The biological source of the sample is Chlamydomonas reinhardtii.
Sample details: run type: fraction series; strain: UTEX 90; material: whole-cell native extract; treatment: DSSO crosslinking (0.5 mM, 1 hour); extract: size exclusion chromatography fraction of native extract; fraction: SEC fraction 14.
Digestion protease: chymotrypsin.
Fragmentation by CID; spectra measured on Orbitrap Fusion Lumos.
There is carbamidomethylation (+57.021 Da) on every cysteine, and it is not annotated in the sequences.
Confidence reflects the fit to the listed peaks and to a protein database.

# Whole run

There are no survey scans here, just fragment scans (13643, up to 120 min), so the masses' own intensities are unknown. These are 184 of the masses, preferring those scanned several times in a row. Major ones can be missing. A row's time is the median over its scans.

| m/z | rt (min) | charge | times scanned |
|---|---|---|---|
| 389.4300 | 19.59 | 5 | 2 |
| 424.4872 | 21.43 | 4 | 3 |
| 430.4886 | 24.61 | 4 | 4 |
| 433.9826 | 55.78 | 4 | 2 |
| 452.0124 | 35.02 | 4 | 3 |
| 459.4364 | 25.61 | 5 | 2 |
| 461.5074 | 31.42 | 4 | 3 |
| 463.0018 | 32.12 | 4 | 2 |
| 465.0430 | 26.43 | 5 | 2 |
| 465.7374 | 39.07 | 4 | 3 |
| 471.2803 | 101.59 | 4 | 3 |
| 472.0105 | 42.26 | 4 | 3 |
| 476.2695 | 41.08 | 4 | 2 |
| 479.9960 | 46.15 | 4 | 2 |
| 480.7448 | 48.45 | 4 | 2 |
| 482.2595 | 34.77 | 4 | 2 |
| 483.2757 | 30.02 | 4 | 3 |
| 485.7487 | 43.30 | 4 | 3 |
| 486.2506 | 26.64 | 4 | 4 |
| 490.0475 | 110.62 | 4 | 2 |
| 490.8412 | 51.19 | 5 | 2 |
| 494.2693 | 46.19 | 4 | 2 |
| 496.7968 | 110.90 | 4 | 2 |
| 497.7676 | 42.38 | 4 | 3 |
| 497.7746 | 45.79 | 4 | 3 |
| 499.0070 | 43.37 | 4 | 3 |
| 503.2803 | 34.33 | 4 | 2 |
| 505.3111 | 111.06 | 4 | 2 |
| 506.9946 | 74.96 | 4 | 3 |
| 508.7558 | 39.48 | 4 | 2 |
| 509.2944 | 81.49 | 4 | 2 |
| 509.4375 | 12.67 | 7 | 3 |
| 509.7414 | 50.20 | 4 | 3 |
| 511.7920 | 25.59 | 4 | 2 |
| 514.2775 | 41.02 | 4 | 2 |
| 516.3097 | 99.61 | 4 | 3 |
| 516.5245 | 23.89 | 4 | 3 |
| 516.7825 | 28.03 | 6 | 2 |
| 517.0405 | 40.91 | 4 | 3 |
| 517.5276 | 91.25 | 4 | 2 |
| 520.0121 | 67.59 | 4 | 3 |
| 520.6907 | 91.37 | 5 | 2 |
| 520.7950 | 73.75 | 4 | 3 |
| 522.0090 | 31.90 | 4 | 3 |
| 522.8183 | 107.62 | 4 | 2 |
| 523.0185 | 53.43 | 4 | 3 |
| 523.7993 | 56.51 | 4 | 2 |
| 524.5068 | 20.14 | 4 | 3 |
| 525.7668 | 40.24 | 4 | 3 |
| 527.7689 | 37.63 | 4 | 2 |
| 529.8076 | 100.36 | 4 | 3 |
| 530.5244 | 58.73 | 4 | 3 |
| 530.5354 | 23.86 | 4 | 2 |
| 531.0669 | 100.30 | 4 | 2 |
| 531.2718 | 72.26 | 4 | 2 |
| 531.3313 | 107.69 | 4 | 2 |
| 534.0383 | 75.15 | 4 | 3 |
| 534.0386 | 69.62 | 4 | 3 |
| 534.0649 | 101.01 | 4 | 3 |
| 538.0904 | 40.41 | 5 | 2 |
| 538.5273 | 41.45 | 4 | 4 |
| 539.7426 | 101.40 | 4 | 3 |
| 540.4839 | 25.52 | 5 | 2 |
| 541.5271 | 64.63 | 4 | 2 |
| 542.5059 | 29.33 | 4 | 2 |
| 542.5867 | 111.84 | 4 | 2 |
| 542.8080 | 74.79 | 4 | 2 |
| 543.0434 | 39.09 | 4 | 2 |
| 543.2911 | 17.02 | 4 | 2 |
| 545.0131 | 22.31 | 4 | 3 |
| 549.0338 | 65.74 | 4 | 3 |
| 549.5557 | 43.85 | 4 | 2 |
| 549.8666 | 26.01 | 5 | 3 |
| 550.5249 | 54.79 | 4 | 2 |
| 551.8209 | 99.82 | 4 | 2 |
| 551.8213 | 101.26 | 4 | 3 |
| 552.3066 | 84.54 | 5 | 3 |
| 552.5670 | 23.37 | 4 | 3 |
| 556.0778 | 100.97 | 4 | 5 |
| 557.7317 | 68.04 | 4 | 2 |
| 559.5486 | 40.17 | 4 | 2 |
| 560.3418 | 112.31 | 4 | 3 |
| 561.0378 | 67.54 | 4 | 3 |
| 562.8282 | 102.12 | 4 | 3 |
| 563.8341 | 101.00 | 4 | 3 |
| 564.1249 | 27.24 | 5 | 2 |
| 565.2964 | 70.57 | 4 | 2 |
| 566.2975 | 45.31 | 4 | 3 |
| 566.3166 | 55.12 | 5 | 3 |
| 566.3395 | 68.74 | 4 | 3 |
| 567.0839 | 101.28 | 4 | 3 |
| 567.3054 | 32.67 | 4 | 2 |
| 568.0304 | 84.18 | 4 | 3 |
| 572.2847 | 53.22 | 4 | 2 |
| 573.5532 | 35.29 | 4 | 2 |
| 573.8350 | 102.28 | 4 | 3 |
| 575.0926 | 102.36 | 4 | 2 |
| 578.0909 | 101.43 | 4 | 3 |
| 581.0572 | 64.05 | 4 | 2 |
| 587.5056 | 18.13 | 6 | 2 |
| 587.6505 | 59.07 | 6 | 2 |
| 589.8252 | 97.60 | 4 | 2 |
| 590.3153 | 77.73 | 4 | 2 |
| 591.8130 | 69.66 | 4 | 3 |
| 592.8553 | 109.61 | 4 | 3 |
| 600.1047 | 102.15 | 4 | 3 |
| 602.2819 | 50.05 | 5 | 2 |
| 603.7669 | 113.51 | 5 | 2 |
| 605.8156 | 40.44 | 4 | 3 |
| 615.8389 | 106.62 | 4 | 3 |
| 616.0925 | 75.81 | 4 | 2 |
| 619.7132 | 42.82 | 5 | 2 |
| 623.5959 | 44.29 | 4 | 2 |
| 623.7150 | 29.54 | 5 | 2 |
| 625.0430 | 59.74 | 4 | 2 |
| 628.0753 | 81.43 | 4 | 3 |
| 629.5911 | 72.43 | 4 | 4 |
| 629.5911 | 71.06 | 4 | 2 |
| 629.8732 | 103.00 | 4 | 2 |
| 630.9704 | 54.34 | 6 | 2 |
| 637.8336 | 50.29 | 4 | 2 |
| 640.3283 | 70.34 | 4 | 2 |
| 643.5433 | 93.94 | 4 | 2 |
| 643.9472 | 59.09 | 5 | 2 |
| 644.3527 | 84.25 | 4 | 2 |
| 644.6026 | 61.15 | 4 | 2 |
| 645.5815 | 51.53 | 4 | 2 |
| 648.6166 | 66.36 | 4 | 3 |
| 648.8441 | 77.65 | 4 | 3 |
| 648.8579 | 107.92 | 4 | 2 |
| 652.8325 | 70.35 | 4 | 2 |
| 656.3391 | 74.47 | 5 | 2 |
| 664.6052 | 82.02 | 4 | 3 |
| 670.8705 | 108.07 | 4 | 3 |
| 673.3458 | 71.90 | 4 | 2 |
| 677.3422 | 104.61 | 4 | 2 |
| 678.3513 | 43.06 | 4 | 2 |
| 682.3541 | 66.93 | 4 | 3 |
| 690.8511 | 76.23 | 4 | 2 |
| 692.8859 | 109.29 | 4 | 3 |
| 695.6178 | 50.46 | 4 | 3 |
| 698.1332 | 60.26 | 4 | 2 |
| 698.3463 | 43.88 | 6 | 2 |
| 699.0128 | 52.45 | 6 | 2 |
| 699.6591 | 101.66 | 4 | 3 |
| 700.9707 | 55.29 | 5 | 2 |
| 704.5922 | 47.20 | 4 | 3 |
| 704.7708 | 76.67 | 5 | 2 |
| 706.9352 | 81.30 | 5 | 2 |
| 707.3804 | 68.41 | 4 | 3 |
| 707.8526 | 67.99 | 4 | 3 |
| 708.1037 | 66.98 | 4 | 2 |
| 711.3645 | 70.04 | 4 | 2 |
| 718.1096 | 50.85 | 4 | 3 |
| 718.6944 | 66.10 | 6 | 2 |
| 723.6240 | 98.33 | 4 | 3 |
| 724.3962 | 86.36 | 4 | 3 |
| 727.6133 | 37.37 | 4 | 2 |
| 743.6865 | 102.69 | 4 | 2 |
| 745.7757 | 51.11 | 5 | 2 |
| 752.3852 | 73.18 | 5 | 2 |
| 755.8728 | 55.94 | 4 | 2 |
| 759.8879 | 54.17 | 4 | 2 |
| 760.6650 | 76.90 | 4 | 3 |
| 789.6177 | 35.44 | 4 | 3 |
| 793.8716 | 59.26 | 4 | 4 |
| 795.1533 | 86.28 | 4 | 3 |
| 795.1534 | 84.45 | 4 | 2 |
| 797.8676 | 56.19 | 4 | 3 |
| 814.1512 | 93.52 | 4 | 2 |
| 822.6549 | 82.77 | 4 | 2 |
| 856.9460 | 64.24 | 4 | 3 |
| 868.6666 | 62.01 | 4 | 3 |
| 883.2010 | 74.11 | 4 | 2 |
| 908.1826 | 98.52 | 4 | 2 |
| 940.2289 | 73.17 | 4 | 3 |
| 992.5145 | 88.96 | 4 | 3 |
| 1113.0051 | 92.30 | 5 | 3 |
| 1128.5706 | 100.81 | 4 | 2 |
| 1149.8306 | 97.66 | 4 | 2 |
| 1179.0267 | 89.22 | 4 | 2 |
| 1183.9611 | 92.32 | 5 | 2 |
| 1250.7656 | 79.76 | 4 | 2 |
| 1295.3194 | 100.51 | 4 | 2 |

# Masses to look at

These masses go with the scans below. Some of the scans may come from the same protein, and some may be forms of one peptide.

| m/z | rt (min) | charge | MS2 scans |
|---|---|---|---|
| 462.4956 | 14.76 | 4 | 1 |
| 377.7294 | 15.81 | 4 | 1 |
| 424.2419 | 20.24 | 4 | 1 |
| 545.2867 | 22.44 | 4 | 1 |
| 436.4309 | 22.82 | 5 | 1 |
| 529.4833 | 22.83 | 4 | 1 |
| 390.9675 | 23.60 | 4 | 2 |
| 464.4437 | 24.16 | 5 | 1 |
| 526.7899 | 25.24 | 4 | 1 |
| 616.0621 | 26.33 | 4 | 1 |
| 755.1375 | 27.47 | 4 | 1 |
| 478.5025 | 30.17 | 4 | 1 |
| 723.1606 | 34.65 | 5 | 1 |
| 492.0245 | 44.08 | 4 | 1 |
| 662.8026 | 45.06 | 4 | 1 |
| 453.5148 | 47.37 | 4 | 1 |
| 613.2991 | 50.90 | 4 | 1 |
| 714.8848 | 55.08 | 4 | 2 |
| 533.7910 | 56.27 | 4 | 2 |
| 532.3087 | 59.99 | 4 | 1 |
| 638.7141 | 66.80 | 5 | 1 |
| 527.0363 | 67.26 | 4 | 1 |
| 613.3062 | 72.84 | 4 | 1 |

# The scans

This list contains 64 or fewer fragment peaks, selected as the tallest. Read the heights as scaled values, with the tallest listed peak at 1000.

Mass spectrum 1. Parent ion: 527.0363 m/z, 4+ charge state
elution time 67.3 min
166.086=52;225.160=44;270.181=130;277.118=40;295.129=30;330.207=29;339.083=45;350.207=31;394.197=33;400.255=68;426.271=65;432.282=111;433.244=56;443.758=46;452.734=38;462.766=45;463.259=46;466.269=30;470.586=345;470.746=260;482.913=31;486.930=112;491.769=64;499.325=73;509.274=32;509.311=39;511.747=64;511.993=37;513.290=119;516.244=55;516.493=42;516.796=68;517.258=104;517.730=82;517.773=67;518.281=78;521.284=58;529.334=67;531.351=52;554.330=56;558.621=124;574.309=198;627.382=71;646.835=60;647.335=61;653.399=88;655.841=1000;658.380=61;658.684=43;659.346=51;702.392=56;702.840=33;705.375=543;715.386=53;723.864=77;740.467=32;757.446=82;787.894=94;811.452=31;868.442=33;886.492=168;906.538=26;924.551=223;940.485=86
Peak labels: y4 at 432.282; y5 +V at 531.351; y6++ +Q at 330.207; b12++ at 659.346; b13++ +E at 723.864; b13+++ at 482.913; b14++ +Q at 787.894; b15+++ +V at 558.621; b18+++ +AKT at 658.684
Proposed sequence: GIFERSGKEELAEQVAKTL (prob. 90%)
Protein: S1 motif domain-containing protein (CHLRE_10g428750v5, A0A2K3D9Q2)

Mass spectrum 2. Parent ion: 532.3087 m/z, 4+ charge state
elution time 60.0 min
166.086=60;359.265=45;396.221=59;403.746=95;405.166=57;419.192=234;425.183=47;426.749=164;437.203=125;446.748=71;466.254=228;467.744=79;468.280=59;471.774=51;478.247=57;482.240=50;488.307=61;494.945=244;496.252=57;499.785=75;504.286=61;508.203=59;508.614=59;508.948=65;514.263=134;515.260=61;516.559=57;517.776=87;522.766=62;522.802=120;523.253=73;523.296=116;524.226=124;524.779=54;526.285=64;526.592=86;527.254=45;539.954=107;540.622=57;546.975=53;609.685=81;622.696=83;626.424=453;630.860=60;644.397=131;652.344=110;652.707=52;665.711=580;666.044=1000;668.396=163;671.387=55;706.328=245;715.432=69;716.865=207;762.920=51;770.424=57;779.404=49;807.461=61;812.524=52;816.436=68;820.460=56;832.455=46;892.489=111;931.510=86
Peak labels: y4 at 488.307; y6 +GV at 644.397; y7++ +M(ox) at 396.221; y13++ at 652.344; y19+++ at 652.707; b14++ at 668.396; b15+++ +M(ox) at 494.945; b16++ +G at 770.424; b17+++ +V at 546.975; b19+++ +KV at 622.696; b20+++ +E at 665.711; b20+++ M+1 at 666.044
Proposed sequence: VAAVGRLREGVLGGM(ox)GVKVEL (prob. 90%)
Protein: cysteine--tRNA ligase (CHLRE_03g169850v5, A0A2K3DWZ7)

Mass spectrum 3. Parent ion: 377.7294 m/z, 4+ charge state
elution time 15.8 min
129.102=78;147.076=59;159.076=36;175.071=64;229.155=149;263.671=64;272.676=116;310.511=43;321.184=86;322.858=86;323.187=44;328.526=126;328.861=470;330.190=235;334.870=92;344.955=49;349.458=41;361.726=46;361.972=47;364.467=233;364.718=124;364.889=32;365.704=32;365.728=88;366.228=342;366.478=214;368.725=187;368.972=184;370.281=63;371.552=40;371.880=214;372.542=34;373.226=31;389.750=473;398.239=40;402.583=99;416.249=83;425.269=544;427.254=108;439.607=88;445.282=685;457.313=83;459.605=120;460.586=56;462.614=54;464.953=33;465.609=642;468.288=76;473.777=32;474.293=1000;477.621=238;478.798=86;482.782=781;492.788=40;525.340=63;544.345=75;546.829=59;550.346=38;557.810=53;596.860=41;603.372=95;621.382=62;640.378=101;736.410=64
Peak labels: y2 +PL at 229.155; y5 +PAK at 525.340; y7++ +PR at 389.750; y8++ +A at 425.269; y9++ +D at 482.782; y10++ +K at 546.829; y10+++ at 364.889; y11++ +L at 603.372; y11+++ at 402.583; y12+++ +K at 445.282; y13+++ +S at 474.293; b2 +SS at 175.071; b4 +KL at 416.249; b5 +K at 544.345; b5++ at 272.676; b6++ +D at 330.190; b7++ +A at 365.704; b9+++ +PR at 328.526; b12++ +PAK at 640.378; b12+++ at 427.254; b13+++ +P at 459.605; y9-H2O++ at 473.777; b4-H2O at 398.239; b5-H2O++ at 263.671; b6-H2O++ at 321.184; a2 at 147.076; parent-H2O++++ at 373.226; int(KLK) at 370.281; int(SKLK) at 457.313; int(PRPAK) at 550.346
Proposed sequence: SSKLKDAPRPAKPL (prob. 99%)
Protein: Phytoene dehydrogenase (PDS, Q6J213)

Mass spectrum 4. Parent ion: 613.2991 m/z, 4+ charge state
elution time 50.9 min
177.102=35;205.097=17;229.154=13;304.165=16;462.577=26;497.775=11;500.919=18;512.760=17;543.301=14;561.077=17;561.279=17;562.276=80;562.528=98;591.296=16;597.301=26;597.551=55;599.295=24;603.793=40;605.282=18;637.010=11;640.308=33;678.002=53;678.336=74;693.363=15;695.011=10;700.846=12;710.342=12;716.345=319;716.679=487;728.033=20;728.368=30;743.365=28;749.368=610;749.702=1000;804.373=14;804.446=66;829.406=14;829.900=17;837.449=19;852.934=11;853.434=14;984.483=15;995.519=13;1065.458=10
Peak labels: y8++ at 497.775; y11++ +YVE at 693.363; y11+++ at 462.577; y12+++ +D at 500.919; y14+++ +RD at 591.296; y15+++ +M(ox) at 640.308; y16+++ +L at 678.002; y17+++ +D at 716.345; y18+++ +V at 749.368; y18++++ at 562.276; b2 +GF at 205.097; b3 +V at 304.165; b9 at 1065.458; a2 at 177.102; parent-CH4SO++++ at 597.301; y18++++ M+1 at 562.528; parent-CH4SO++++ M+1 at 597.551; y16+++ M+1 at 678.336; y17+++ M+1 at 716.679; y18+++ M+1 at 749.702
Proposed sequence: GFVDLM(ox)RDDYVEKDRSRGIY (prob. 90%)
Protein: Ribulose bisphosphate carboxylase large chain (rbcL, P00877)

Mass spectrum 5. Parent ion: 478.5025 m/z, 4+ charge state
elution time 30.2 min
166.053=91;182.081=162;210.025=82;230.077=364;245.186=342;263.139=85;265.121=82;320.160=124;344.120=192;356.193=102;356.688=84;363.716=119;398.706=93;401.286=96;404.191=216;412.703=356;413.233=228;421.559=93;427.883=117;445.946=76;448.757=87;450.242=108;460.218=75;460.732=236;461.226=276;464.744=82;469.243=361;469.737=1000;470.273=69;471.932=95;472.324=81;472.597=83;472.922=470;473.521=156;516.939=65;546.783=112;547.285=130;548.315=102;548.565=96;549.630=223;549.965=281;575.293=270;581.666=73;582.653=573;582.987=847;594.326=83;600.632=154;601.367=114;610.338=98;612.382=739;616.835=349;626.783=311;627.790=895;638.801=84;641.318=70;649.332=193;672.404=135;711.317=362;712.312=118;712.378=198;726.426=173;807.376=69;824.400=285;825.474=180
Peak labels: y1 +M(ox) at 166.053; y2 +V at 265.121; y5 +ERV at 649.332; b12++ at 546.783; b13++ +G at 575.293; b14+++ +L at 421.559; b17+++ +ERV at 549.630; b18+++ +V at 582.653; b12++ M+1 at 547.285; b17+++ M+1 at 549.965; b18+++ M+1 at 582.987
Proposed sequence: KYGAPPHGGAGVGLERVVM(ox) (prob. 35%)
Protein: aspartate--tRNA ligase (CHLRE_06g279150v5, A8J1X8), if the peptide is right

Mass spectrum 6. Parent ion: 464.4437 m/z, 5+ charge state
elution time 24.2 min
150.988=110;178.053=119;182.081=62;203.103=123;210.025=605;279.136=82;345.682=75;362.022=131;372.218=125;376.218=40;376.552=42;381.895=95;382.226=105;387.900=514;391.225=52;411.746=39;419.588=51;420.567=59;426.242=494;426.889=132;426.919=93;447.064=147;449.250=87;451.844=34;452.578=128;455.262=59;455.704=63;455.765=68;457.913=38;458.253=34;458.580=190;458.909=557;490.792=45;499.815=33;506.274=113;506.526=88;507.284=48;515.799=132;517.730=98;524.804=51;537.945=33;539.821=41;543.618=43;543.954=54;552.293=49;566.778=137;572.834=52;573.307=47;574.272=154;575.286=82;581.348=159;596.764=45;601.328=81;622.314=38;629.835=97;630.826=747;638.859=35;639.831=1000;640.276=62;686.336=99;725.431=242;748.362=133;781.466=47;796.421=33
Peak labels: y1 +Y at 182.081; y6++ at 345.682; y9++ +NDD at 517.730; y10++ +L at 574.272; b10+++ at 391.225; b14+++ at 543.618; b14+++ M+1 at 543.954
Proposed sequence: KM(ox)NARVKDIVLNDDGSVKHY (prob. 60%)
Protein: Phytoene dehydrogenase (PDS, Q6J213), if the peptide is right

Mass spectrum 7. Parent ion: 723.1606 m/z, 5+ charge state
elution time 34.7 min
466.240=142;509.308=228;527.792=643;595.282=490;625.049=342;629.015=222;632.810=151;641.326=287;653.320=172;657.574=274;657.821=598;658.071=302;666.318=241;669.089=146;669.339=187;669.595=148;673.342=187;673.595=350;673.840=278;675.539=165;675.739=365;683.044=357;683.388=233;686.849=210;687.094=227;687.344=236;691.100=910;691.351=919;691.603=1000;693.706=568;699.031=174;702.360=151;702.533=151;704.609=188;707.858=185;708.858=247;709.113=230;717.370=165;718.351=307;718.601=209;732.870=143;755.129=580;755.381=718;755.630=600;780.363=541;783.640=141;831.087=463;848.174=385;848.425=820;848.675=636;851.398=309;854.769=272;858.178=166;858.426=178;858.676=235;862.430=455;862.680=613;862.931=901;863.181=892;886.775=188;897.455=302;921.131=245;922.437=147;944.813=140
Peak labels: y4 at 466.240; y5 +E at 595.282; y6 +A at 666.318; y7 +N at 780.363; y8 +A at 851.398; y9 +A at 922.437; b20+++ at 699.031; b25+++ at 831.087; b26+++ +A at 854.769; b27+++ +Q at 897.455; b28+++ +A at 921.131; b29+++ +A at 944.813
Proposed sequence: QAQRAAQQDVGGVDRRASTVPGNGAAQAANAESRGF (prob. 90%)
Protein: SH2 domain-containing protein (CHLRE_12g489150v5, A0A2K3D274)

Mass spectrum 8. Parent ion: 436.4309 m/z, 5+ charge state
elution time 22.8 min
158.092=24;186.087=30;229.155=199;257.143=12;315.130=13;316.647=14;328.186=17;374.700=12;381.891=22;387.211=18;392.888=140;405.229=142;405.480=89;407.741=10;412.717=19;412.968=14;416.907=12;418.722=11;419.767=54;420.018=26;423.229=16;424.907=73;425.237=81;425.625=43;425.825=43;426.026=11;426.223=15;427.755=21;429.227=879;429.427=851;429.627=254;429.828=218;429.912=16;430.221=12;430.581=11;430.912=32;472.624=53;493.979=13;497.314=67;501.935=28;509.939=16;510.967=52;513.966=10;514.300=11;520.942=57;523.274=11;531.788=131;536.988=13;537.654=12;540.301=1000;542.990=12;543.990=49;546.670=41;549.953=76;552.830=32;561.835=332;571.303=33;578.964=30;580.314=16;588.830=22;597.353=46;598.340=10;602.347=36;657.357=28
Peak labels: y7++ at 418.722; y13+++ at 501.935; y14+++ +G at 520.942; y15+++ +S at 549.953; y16+++ +S at 578.964; b5-H2O++ at 257.143
Proposed sequence: SRLSSSGPKAEELPRSRSSF (prob. 90%)
Protein: NAD-dependent epimerase/dehydratase domain-containing protein (CHLRE_10g440050v5, A8IIK4)

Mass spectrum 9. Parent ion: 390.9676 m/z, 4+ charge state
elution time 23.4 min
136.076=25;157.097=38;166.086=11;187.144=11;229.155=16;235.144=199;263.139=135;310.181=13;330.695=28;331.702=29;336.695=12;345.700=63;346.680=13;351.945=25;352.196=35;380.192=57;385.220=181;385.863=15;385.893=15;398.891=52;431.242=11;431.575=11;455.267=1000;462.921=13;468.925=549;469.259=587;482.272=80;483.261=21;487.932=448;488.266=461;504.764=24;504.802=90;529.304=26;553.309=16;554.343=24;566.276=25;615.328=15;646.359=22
Peak labels: y9++ at 529.304; y10+++ +H at 398.891; y11++ +P at 646.359; y11+++ at 431.242; y12+++ +P(ox) at 468.925; y12++++ at 351.945; y13+++ +G at 487.932; b2 +VG at 157.097; int(VER) at 385.220; y12++++ M+1 at 352.196; y11+++ M+1 at 431.575; y12+++ M+1 at 469.259; y13+++ M+1 at 488.266
Proposed sequence: VGP(ox)PHGIQVERDKL (prob. 30%); else VGPP(ox)HGIQVERDKL (prob. 5%)
The site of the modification is ambiguous.
Protein: Ribulose bisphosphate carboxylase large chain (rbcL, P00877), if the peptide is right

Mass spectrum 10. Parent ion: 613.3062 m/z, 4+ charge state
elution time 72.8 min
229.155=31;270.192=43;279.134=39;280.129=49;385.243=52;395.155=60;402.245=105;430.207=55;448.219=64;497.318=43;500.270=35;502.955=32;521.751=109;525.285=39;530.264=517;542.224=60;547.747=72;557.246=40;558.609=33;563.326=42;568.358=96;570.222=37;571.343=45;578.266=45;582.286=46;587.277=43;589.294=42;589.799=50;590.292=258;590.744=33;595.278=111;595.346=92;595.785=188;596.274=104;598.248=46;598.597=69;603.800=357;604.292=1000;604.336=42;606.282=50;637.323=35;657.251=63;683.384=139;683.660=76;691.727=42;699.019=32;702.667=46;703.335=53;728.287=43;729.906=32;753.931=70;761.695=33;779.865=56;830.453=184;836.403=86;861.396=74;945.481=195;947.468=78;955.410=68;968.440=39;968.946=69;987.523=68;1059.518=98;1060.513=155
Peak labels: y4 at 402.245; y12++ at 637.323; b11++ at 589.294; b16++ at 861.396; b18++ +VD at 968.440; b19+++ +L at 683.660; b20+++ +G at 702.667; y2-H2O at 270.192; b11++ M+1 at 589.799; b18++ M+1 at 968.946
Proposed sequence: AGDKTVYEEIADGKDEVDLGGRL (prob. 60%)
Protein: ABC transporter domain-containing protein (CHLRE_07g335400v5, A8JCJ9), if the peptide is right

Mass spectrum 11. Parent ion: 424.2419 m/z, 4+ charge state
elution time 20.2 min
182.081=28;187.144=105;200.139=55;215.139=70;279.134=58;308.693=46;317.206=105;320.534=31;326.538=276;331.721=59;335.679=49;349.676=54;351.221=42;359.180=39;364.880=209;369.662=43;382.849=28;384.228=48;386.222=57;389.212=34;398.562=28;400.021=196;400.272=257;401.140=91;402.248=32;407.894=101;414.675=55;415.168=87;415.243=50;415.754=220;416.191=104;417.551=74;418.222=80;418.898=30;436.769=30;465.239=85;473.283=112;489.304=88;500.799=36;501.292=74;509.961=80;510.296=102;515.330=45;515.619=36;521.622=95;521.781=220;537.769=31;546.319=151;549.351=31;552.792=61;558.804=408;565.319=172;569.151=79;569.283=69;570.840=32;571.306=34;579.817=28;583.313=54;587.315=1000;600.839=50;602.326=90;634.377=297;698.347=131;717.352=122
Peak labels: y4 at 402.248; y5 +A at 473.283; y6 +E at 602.326; y7 +D at 717.352; y7++ at 359.180; b8++ at 489.304; b8+++ at 326.538; b9+++ +D at 364.880; b10+++ +E at 407.894; b14+++ at 521.622; parent+++ at 565.319
Proposed sequence: RRQKPTPLDEARGGL (prob. 90%)
Protein: Phosphoenolpyruvate carboxylase 2 (Ppc2, Q6R2V6)

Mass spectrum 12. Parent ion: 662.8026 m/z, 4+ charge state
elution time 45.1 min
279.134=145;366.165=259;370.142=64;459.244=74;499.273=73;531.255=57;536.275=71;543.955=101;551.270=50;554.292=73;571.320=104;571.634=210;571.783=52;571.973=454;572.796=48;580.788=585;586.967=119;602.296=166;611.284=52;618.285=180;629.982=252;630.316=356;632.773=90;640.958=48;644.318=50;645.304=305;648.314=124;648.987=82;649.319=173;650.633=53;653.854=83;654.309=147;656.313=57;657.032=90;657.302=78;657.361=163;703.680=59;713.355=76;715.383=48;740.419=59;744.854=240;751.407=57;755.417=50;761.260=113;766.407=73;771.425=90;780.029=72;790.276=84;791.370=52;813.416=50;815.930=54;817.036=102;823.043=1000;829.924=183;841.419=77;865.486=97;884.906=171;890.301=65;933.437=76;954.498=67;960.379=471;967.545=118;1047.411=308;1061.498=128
Peak labels: y6 at 761.260; y7 +E at 890.301; b13++ at 715.383; b15+++ +AE at 543.955; b16+++ +E at 586.967; b17+++ +E at 629.982; b18+++ +G at 648.987; b21+++ +YDD at 780.029; b22+++ +E at 823.043; b17+++ M+1 at 630.316; b18+++ M+1 at 649.319
Proposed sequence: KFKVKEIDPGTGEAEEEGYDDEY (prob. 90%)
Protein: Coatomer subunit gamma (CHLRE_06g310750v5, A0A2K3DRN1)

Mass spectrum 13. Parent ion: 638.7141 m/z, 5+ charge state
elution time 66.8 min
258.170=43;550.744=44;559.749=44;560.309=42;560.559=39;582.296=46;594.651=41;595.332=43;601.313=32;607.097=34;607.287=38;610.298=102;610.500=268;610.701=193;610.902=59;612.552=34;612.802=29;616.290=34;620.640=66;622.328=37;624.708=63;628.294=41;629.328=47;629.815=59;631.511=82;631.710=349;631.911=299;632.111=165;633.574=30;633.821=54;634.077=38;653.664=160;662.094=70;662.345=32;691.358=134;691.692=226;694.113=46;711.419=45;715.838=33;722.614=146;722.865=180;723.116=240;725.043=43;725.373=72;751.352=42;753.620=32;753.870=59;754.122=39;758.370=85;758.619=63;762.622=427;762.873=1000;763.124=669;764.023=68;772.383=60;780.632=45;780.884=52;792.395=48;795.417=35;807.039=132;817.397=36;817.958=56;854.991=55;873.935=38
Peak labels: y15+++ at 582.296; y16+++ +D at 620.640; y17+++ +V at 653.664; y18+++ +L at 691.358; y19+++ +T at 725.043; y21+++ +DS at 792.395; y26^5 at 610.298; b10++ at 559.749; b11++ +L at 616.290; b10-H2O++ at 550.744; b11-H2O++ at 607.287; y26^5 M+1 at 610.500; y26^5 M+2 at 610.701; y26^5 M+3 at 610.902; y18+++ M+1 at 691.692; y19+++ M+1 at 725.373
Proposed sequence: AACDQLRDSTLVDM(ox)GVRLEDRPDGKAVW (prob. 90%)
Protein: cysteine--tRNA ligase (CHLRE_03g169850v5, A0A2K3DWZ7)

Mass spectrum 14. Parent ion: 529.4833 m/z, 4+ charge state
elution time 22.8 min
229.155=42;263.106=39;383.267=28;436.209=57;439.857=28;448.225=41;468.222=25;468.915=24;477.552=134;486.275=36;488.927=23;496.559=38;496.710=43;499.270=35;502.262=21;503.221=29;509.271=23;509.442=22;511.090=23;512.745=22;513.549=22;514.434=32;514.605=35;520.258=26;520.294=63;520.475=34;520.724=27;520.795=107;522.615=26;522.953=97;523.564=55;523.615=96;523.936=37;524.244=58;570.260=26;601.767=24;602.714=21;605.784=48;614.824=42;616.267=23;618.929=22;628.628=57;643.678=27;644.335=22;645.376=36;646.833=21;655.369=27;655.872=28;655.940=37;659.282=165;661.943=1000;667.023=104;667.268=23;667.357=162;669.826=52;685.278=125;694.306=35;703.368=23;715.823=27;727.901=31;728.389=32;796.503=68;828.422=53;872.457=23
Peak labels: y6 at 685.278; b13++ at 601.767; b14++ +D at 659.282; b14+++ at 439.857; b15++ +L at 715.823; b15+++ at 477.552; b16+++ +G at 496.559; b19+++ +DHD at 618.929; b20+++ +E at 661.943; y6-H2O at 667.268
Proposed sequence: KKSGGPSDGGDSEDLGDHDEL (prob. 90%)
Protein: Uncharacterized protein (CHLRE_02g080700v5, A8I7T8)

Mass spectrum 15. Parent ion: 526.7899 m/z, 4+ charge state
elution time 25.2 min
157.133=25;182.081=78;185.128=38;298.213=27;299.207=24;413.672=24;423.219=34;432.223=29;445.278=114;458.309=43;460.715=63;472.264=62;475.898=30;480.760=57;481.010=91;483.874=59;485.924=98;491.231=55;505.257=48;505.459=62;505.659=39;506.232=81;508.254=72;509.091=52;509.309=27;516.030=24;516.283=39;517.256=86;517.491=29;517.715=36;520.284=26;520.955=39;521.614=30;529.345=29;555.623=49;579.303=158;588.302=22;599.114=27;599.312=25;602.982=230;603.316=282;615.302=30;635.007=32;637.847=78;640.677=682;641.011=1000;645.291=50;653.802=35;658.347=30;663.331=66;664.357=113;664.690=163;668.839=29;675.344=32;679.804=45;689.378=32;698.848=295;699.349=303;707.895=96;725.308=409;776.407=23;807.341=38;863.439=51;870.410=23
Peak labels: y12++ at 668.839; y15+++ +ATR at 555.623; y16+++ +A at 579.303; y17+++ +A at 602.982; y18+++ +L at 640.677; y18++++ at 480.760; y19+++ +A at 664.357; b2 +LA at 185.128; b3 +L at 298.213; b19+++ at 658.347; a2 at 157.133; y18++++ M+1 at 481.010; y17+++ M+1 at 603.316; y18+++ M+1 at 641.011; y19+++ M+1 at 664.690
Proposed sequence: LALAAATRGAADRPTNREHL (prob. 90%)
Protein: Uncharacterized protein (CHLRE_09g417200v5, A8J538)

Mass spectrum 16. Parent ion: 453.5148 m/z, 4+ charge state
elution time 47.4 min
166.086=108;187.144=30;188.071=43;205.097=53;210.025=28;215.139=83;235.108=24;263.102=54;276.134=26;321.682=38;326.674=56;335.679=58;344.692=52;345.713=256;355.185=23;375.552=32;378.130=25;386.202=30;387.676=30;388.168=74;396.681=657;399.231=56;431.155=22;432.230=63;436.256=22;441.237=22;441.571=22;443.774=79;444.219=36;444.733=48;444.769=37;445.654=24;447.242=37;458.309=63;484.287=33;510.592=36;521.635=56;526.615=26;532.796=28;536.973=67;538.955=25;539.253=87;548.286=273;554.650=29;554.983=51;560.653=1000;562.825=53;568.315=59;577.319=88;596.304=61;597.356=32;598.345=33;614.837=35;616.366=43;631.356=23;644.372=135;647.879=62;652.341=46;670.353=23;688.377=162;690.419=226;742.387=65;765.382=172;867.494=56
Peak labels: y6 at 616.366; b10++ at 562.825; b10+++ at 375.552; b11++ +A at 598.345; b11+++ at 399.231; b12++ +V at 647.879; b15+++ +KGE at 536.973; b16+++ +A at 560.653; int(KGEA) at 386.202
Proposed sequence: ALRKVADLQEAVKGEAL (prob. 40%)
Protein: cysteine--tRNA ligase (CHLRE_03g169850v5, A0A2K3DWZ7), if the peptide is right

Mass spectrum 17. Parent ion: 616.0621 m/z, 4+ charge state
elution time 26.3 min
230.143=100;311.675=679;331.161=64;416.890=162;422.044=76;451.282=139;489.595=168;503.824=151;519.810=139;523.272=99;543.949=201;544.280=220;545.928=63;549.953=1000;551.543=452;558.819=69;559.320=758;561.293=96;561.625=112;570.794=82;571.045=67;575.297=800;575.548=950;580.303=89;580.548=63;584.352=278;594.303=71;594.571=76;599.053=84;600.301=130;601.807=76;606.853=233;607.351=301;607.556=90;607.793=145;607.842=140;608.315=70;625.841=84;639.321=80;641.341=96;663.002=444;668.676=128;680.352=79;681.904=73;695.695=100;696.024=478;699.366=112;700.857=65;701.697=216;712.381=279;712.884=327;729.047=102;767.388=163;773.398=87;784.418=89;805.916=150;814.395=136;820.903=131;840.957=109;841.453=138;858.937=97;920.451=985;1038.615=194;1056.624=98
Peak labels: y4++ at 311.675; y10+++ at 416.890; y13+++ +RQD at 549.953; y17+++ at 668.676; y18+++ +V at 701.697; y21++++ +SDV at 601.807; b7 at 600.301; b8 +V at 699.366; b9 +D at 814.395; b18++ at 920.451
Proposed sequence: GSDVVAAVDRQDRAQAAEQRRY (prob. 90%)
Protein: Transcription factor 25 (CHLRE_11g467639v5, A0A2K3D7J0)

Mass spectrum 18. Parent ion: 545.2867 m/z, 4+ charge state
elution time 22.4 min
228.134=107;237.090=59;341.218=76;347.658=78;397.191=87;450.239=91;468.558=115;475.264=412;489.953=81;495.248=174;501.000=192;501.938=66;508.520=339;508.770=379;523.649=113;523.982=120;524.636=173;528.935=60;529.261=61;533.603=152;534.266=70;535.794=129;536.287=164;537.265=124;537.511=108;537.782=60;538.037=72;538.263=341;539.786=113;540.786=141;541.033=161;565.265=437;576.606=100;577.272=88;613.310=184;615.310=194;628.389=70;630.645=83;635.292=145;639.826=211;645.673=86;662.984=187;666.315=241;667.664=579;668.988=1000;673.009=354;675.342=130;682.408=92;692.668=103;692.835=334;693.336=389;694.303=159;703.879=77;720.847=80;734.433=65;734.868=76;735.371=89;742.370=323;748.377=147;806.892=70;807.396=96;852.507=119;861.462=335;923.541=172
Peak labels: y8++ at 475.264; y9++ +E at 539.786; y11++ +AE at 639.826; y12++ +K at 703.879; y13+++ +P at 501.938; y18+++ at 645.673; b7 at 675.342; b12++ at 615.310; parent-H2O++++ at 540.786; parent-NH3++++ at 541.033
Proposed sequence: SRLSSSGPKAEELPRSRSSF (prob. 90%)
Protein: NAD-dependent epimerase/dehydratase domain-containing protein (CHLRE_10g440050v5, A8IIK4)

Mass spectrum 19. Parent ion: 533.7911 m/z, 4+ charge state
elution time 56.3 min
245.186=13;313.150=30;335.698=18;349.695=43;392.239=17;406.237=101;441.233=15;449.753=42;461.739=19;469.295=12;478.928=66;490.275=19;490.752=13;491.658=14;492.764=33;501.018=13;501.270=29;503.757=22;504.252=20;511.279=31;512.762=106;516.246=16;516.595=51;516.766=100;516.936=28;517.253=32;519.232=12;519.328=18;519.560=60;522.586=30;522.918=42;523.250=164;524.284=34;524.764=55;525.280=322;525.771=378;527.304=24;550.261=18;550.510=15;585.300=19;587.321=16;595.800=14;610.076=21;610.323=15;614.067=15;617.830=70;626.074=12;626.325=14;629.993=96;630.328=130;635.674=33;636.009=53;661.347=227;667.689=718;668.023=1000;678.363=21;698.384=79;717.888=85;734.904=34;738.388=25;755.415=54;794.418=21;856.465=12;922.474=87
Peak labels: y2 +LL at 245.186; y11++ at 617.830; y12++ +S at 661.347; y12+++ at 441.233; y13++ +I at 717.888; y13+++ at 478.928; b5 at 585.300; b6 +I at 698.384; b6++ at 349.695; b7++ +I at 406.237; b8++ +S at 449.753; b17+++ at 629.993; b18+++ +L at 667.689; b17+++ M+1 at 630.328; b18+++ M+1 at 668.023
Proposed sequence: IRGEEIISGAQRVHDPELL (prob. 90%)
Protein: aspartate--tRNA ligase (CHLRE_06g279150v5, A8J1X8)

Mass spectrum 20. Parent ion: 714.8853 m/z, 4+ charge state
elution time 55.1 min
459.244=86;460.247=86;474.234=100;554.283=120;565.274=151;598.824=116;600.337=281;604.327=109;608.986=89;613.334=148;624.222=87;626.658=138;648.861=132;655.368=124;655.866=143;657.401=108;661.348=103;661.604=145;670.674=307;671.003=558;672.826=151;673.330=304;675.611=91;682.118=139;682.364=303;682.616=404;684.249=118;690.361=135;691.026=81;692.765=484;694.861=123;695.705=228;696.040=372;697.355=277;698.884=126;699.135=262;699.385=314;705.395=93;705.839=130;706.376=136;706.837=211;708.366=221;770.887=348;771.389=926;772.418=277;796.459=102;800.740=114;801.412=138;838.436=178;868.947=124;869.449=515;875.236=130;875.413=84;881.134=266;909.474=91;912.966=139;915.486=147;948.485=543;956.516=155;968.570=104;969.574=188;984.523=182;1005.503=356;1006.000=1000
Peak labels: y7 at 915.486; y18+++ at 695.705; y21+++ +AED at 800.740; y22+++ +L at 838.436; y23+++ +K at 881.134; b7 at 772.418; b19+++ at 691.026; y10-H2O++ at 598.824; parent-CH4SO++++ at 698.884; y18+++ M+1 at 696.040; parent-CH4SO++++ M+1 at 699.135; parent-CH4SO++++ M+2 at 699.385
Proposed sequence: SKKLAEDPAALDKM(ox)KAEVEELRQQL (prob. 90%)
Protein: cysteine--tRNA ligase (CHLRE_03g169850v5, A0A2K3DWZ7)

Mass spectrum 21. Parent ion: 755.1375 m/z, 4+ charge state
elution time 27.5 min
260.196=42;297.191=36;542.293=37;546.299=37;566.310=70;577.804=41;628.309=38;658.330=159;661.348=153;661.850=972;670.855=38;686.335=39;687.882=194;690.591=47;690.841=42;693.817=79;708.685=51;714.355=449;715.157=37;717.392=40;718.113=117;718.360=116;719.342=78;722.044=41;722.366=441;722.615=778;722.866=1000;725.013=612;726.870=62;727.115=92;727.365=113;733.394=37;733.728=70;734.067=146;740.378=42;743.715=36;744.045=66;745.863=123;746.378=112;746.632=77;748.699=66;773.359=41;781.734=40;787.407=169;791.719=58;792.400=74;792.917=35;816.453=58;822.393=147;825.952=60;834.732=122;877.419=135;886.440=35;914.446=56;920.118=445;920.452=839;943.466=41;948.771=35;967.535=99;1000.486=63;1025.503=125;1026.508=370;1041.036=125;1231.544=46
Peak labels: y2 +KL at 260.196; y11++ at 687.882; y13++ +KE at 816.453; y19+++ at 787.407; b6 at 658.330; b7 +D at 773.359; b12++ at 693.817; b14++ +KE at 822.393; b19+++ at 748.699; b20+++ +E at 791.719; b21+++ +E at 834.732; b22+++ +Q at 877.419; b23+++ +K at 920.118; b23+++ M+1 at 920.452
Proposed sequence: RFAPGEDREAQEKETRLTEEEQKKL (prob. 90%)
Protein: Elongation factor 3 (CHLRE_04g222700v5, A8ISZ1)

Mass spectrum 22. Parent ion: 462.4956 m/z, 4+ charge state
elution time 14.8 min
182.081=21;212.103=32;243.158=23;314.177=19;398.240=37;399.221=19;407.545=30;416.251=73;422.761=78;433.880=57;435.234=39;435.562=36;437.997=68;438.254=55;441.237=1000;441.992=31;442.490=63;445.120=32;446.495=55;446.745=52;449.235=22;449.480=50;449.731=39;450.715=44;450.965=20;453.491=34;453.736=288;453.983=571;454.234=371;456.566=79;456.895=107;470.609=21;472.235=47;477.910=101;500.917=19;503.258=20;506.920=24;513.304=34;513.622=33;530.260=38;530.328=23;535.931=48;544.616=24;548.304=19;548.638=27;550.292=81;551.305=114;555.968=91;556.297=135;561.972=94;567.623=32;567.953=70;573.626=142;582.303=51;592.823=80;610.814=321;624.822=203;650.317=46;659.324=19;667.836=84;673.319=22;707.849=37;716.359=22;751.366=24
Peak labels: y1 +Y at 182.081; y6++ at 422.761; y9++ +GM(ox)D at 582.303; y10++ +G at 610.814; y10+++ at 407.545; y11++ +N at 667.836; y12++ +P at 716.359; y12+++ at 477.910; y13+++ +S at 506.920; y14+++ +S at 535.931; y15+++ +L at 573.626; b4 at 416.251; b5 +P at 513.304; b6++ +N at 314.177; b15+++ at 555.968; y11-NH3++ at 659.324; y12-NH3++ at 707.849; y13-NH3++ at 751.366; b4-H2O at 398.240; b4-NH3 at 399.221; parent-CH4SO++++ at 446.495; parent-CH4SO++++ M+1 at 446.745; b15+++ M+1 at 556.297
Proposed sequence: KLSSPNGGM(ox)DKKRLHY (prob. 99%)
Protein: 60S ribosomal protein L7 (CHLRE_12g537800v5, A0A2K3D598)

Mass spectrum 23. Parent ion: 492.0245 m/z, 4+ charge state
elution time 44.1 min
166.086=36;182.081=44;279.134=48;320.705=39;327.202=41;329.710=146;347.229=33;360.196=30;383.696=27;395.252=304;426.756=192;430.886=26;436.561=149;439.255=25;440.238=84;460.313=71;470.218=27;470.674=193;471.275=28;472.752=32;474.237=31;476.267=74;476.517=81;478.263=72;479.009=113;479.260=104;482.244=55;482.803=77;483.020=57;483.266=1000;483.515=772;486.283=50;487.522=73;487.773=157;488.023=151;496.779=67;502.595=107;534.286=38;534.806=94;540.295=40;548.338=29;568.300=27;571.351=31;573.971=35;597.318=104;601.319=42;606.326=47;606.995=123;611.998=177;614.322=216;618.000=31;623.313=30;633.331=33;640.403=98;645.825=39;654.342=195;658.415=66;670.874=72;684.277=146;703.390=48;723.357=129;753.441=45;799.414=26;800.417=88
Peak labels: y3 +SKL at 347.229; y4 +L at 460.313; y6 +PT at 658.415; y6++ at 329.710; b7++ at 383.696; b8++ +L at 440.238; b9++ +L at 496.779; b10++ +S at 540.295; b11++ +N at 597.318; b12++ +N at 654.342; b12+++ at 436.561; b14+++ +PT at 502.595; b17+++ +LSK at 611.998; y6-H2O at 640.403; y6-H2O++ at 320.705; y9-H2O++ at 478.263; y10-H2O++ at 534.806; b12-NH3++ at 645.825; parent-H2O++++ at 487.522; parent-NH3++++ at 487.773; parent-NH3++++ M+1 at 488.023
Proposed sequence: KVTGHENLLSNNPTLSKL (prob. 99%)
Protein: Phosphoenolpyruvate carboxylase 2 (Ppc2, Q6R2V6)

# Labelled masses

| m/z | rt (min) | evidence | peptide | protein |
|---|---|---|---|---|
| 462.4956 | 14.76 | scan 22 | KLSSPNGGM(ox)DKKRLHY | 60S ribosomal protein L7 (A0A2K3D598) |
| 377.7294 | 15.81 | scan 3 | SSKLKDAPRPAKPL | PDS |
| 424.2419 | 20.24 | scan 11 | RRQKPTPLDEARGGL | Ppc2 |
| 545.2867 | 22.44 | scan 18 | SRLSSSGPKAEELPRSRSSF | NAD-dependent epimerase/dehydratase domain-containing protein (A8IIK4) |
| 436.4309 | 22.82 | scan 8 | SRLSSSGPKAEELPRSRSSF | NAD-dependent epimerase/dehydratase domain-containing protein (A8IIK4) |
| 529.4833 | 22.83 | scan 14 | KKSGGPSDGGDSEDLGDHDEL | Uncharacterized protein (A8I7T8) |
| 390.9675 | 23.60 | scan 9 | VGP(ox)PHGIQVERDKL (only a guess) | rbcL, if the peptide is right |
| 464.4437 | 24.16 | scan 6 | KM(ox)NARVKDIVLNDDGSVKHY (uncertain) | PDS, if the peptide is right |
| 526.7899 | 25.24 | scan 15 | LALAAATRGAADRPTNREHL | Uncharacterized protein (A8J538) |
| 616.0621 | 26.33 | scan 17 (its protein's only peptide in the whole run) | GSDVVAAVDRQDRAQAAEQRRY | Transcription factor 25 (A0A2K3D7J0) (rests on one peptide) |
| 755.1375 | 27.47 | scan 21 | RFAPGEDREAQEKETRLTEEEQKKL | Elongation factor 3 (A8ISZ1) |
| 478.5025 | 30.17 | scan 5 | KYGAPPHGGAGVGLERVVM(ox) (only a guess) | aspartate--tRNA ligase (A8J1X8), if the peptide is right |
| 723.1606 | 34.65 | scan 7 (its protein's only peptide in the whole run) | QAQRAAQQDVGGVDRRASTVPGNGAAQAANAESRGF | SH2 domain-containing protein (A0A2K3D274) (rests on one peptide) |
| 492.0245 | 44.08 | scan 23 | KVTGHENLLSNNPTLSKL | Ppc2 |
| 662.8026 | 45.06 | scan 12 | KFKVKEIDPGTGEAEEEGYDDEY | Coatomer subunit gamma (A0A2K3DRN1) |
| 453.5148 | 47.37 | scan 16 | ALRKVADLQEAVKGEAL (only a guess) | cysteine--tRNA ligase (A0A2K3DWZ7), if the peptide is right |
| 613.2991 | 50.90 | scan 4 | GFVDLM(ox)RDDYVEKDRSRGIY | rbcL |
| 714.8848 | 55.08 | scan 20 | SKKLAEDPAALDKM(ox)KAEVEELRQQL | cysteine--tRNA ligase (A0A2K3DWZ7) |
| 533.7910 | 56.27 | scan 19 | IRGEEIISGAQRVHDPELL | aspartate--tRNA ligase (A8J1X8) |
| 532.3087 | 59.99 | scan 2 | VAAVGRLREGVLGGM(ox)GVKVEL | cysteine--tRNA ligase (A0A2K3DWZ7) |
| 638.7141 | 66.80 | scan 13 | AACDQLRDSTLVDM(ox)GVRLEDRPDGKAVW | cysteine--tRNA ligase (A0A2K3DWZ7) |
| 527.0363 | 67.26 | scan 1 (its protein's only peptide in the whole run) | GIFERSGKEELAEQVAKTL | S1 motif domain-containing protein (A0A2K3D9Q2) (rests on one peptide) |
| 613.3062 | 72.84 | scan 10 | AGDKTVYEEIADGKDEVDLGGRL (uncertain) | ABC transporter domain-containing protein (A8JCJ9), if the peptide is right |

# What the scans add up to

- Scans 2, 13 and 20: 3 peptides of cysteine--tRNA ligase (CHLRE_03g169850v5, A0A2K3DWZ7). These scans cover residues 633-653, 704-731 and 831-855 of its 861 residues. Scan 16 may belong here too.
- Scans 11 and 23: 2 peptides of Phosphoenolpyruvate carboxylase 2 (Ppc2, Q6R2V6). These scans cover residues 210-224 and 1154-1171 of its 1221 residues.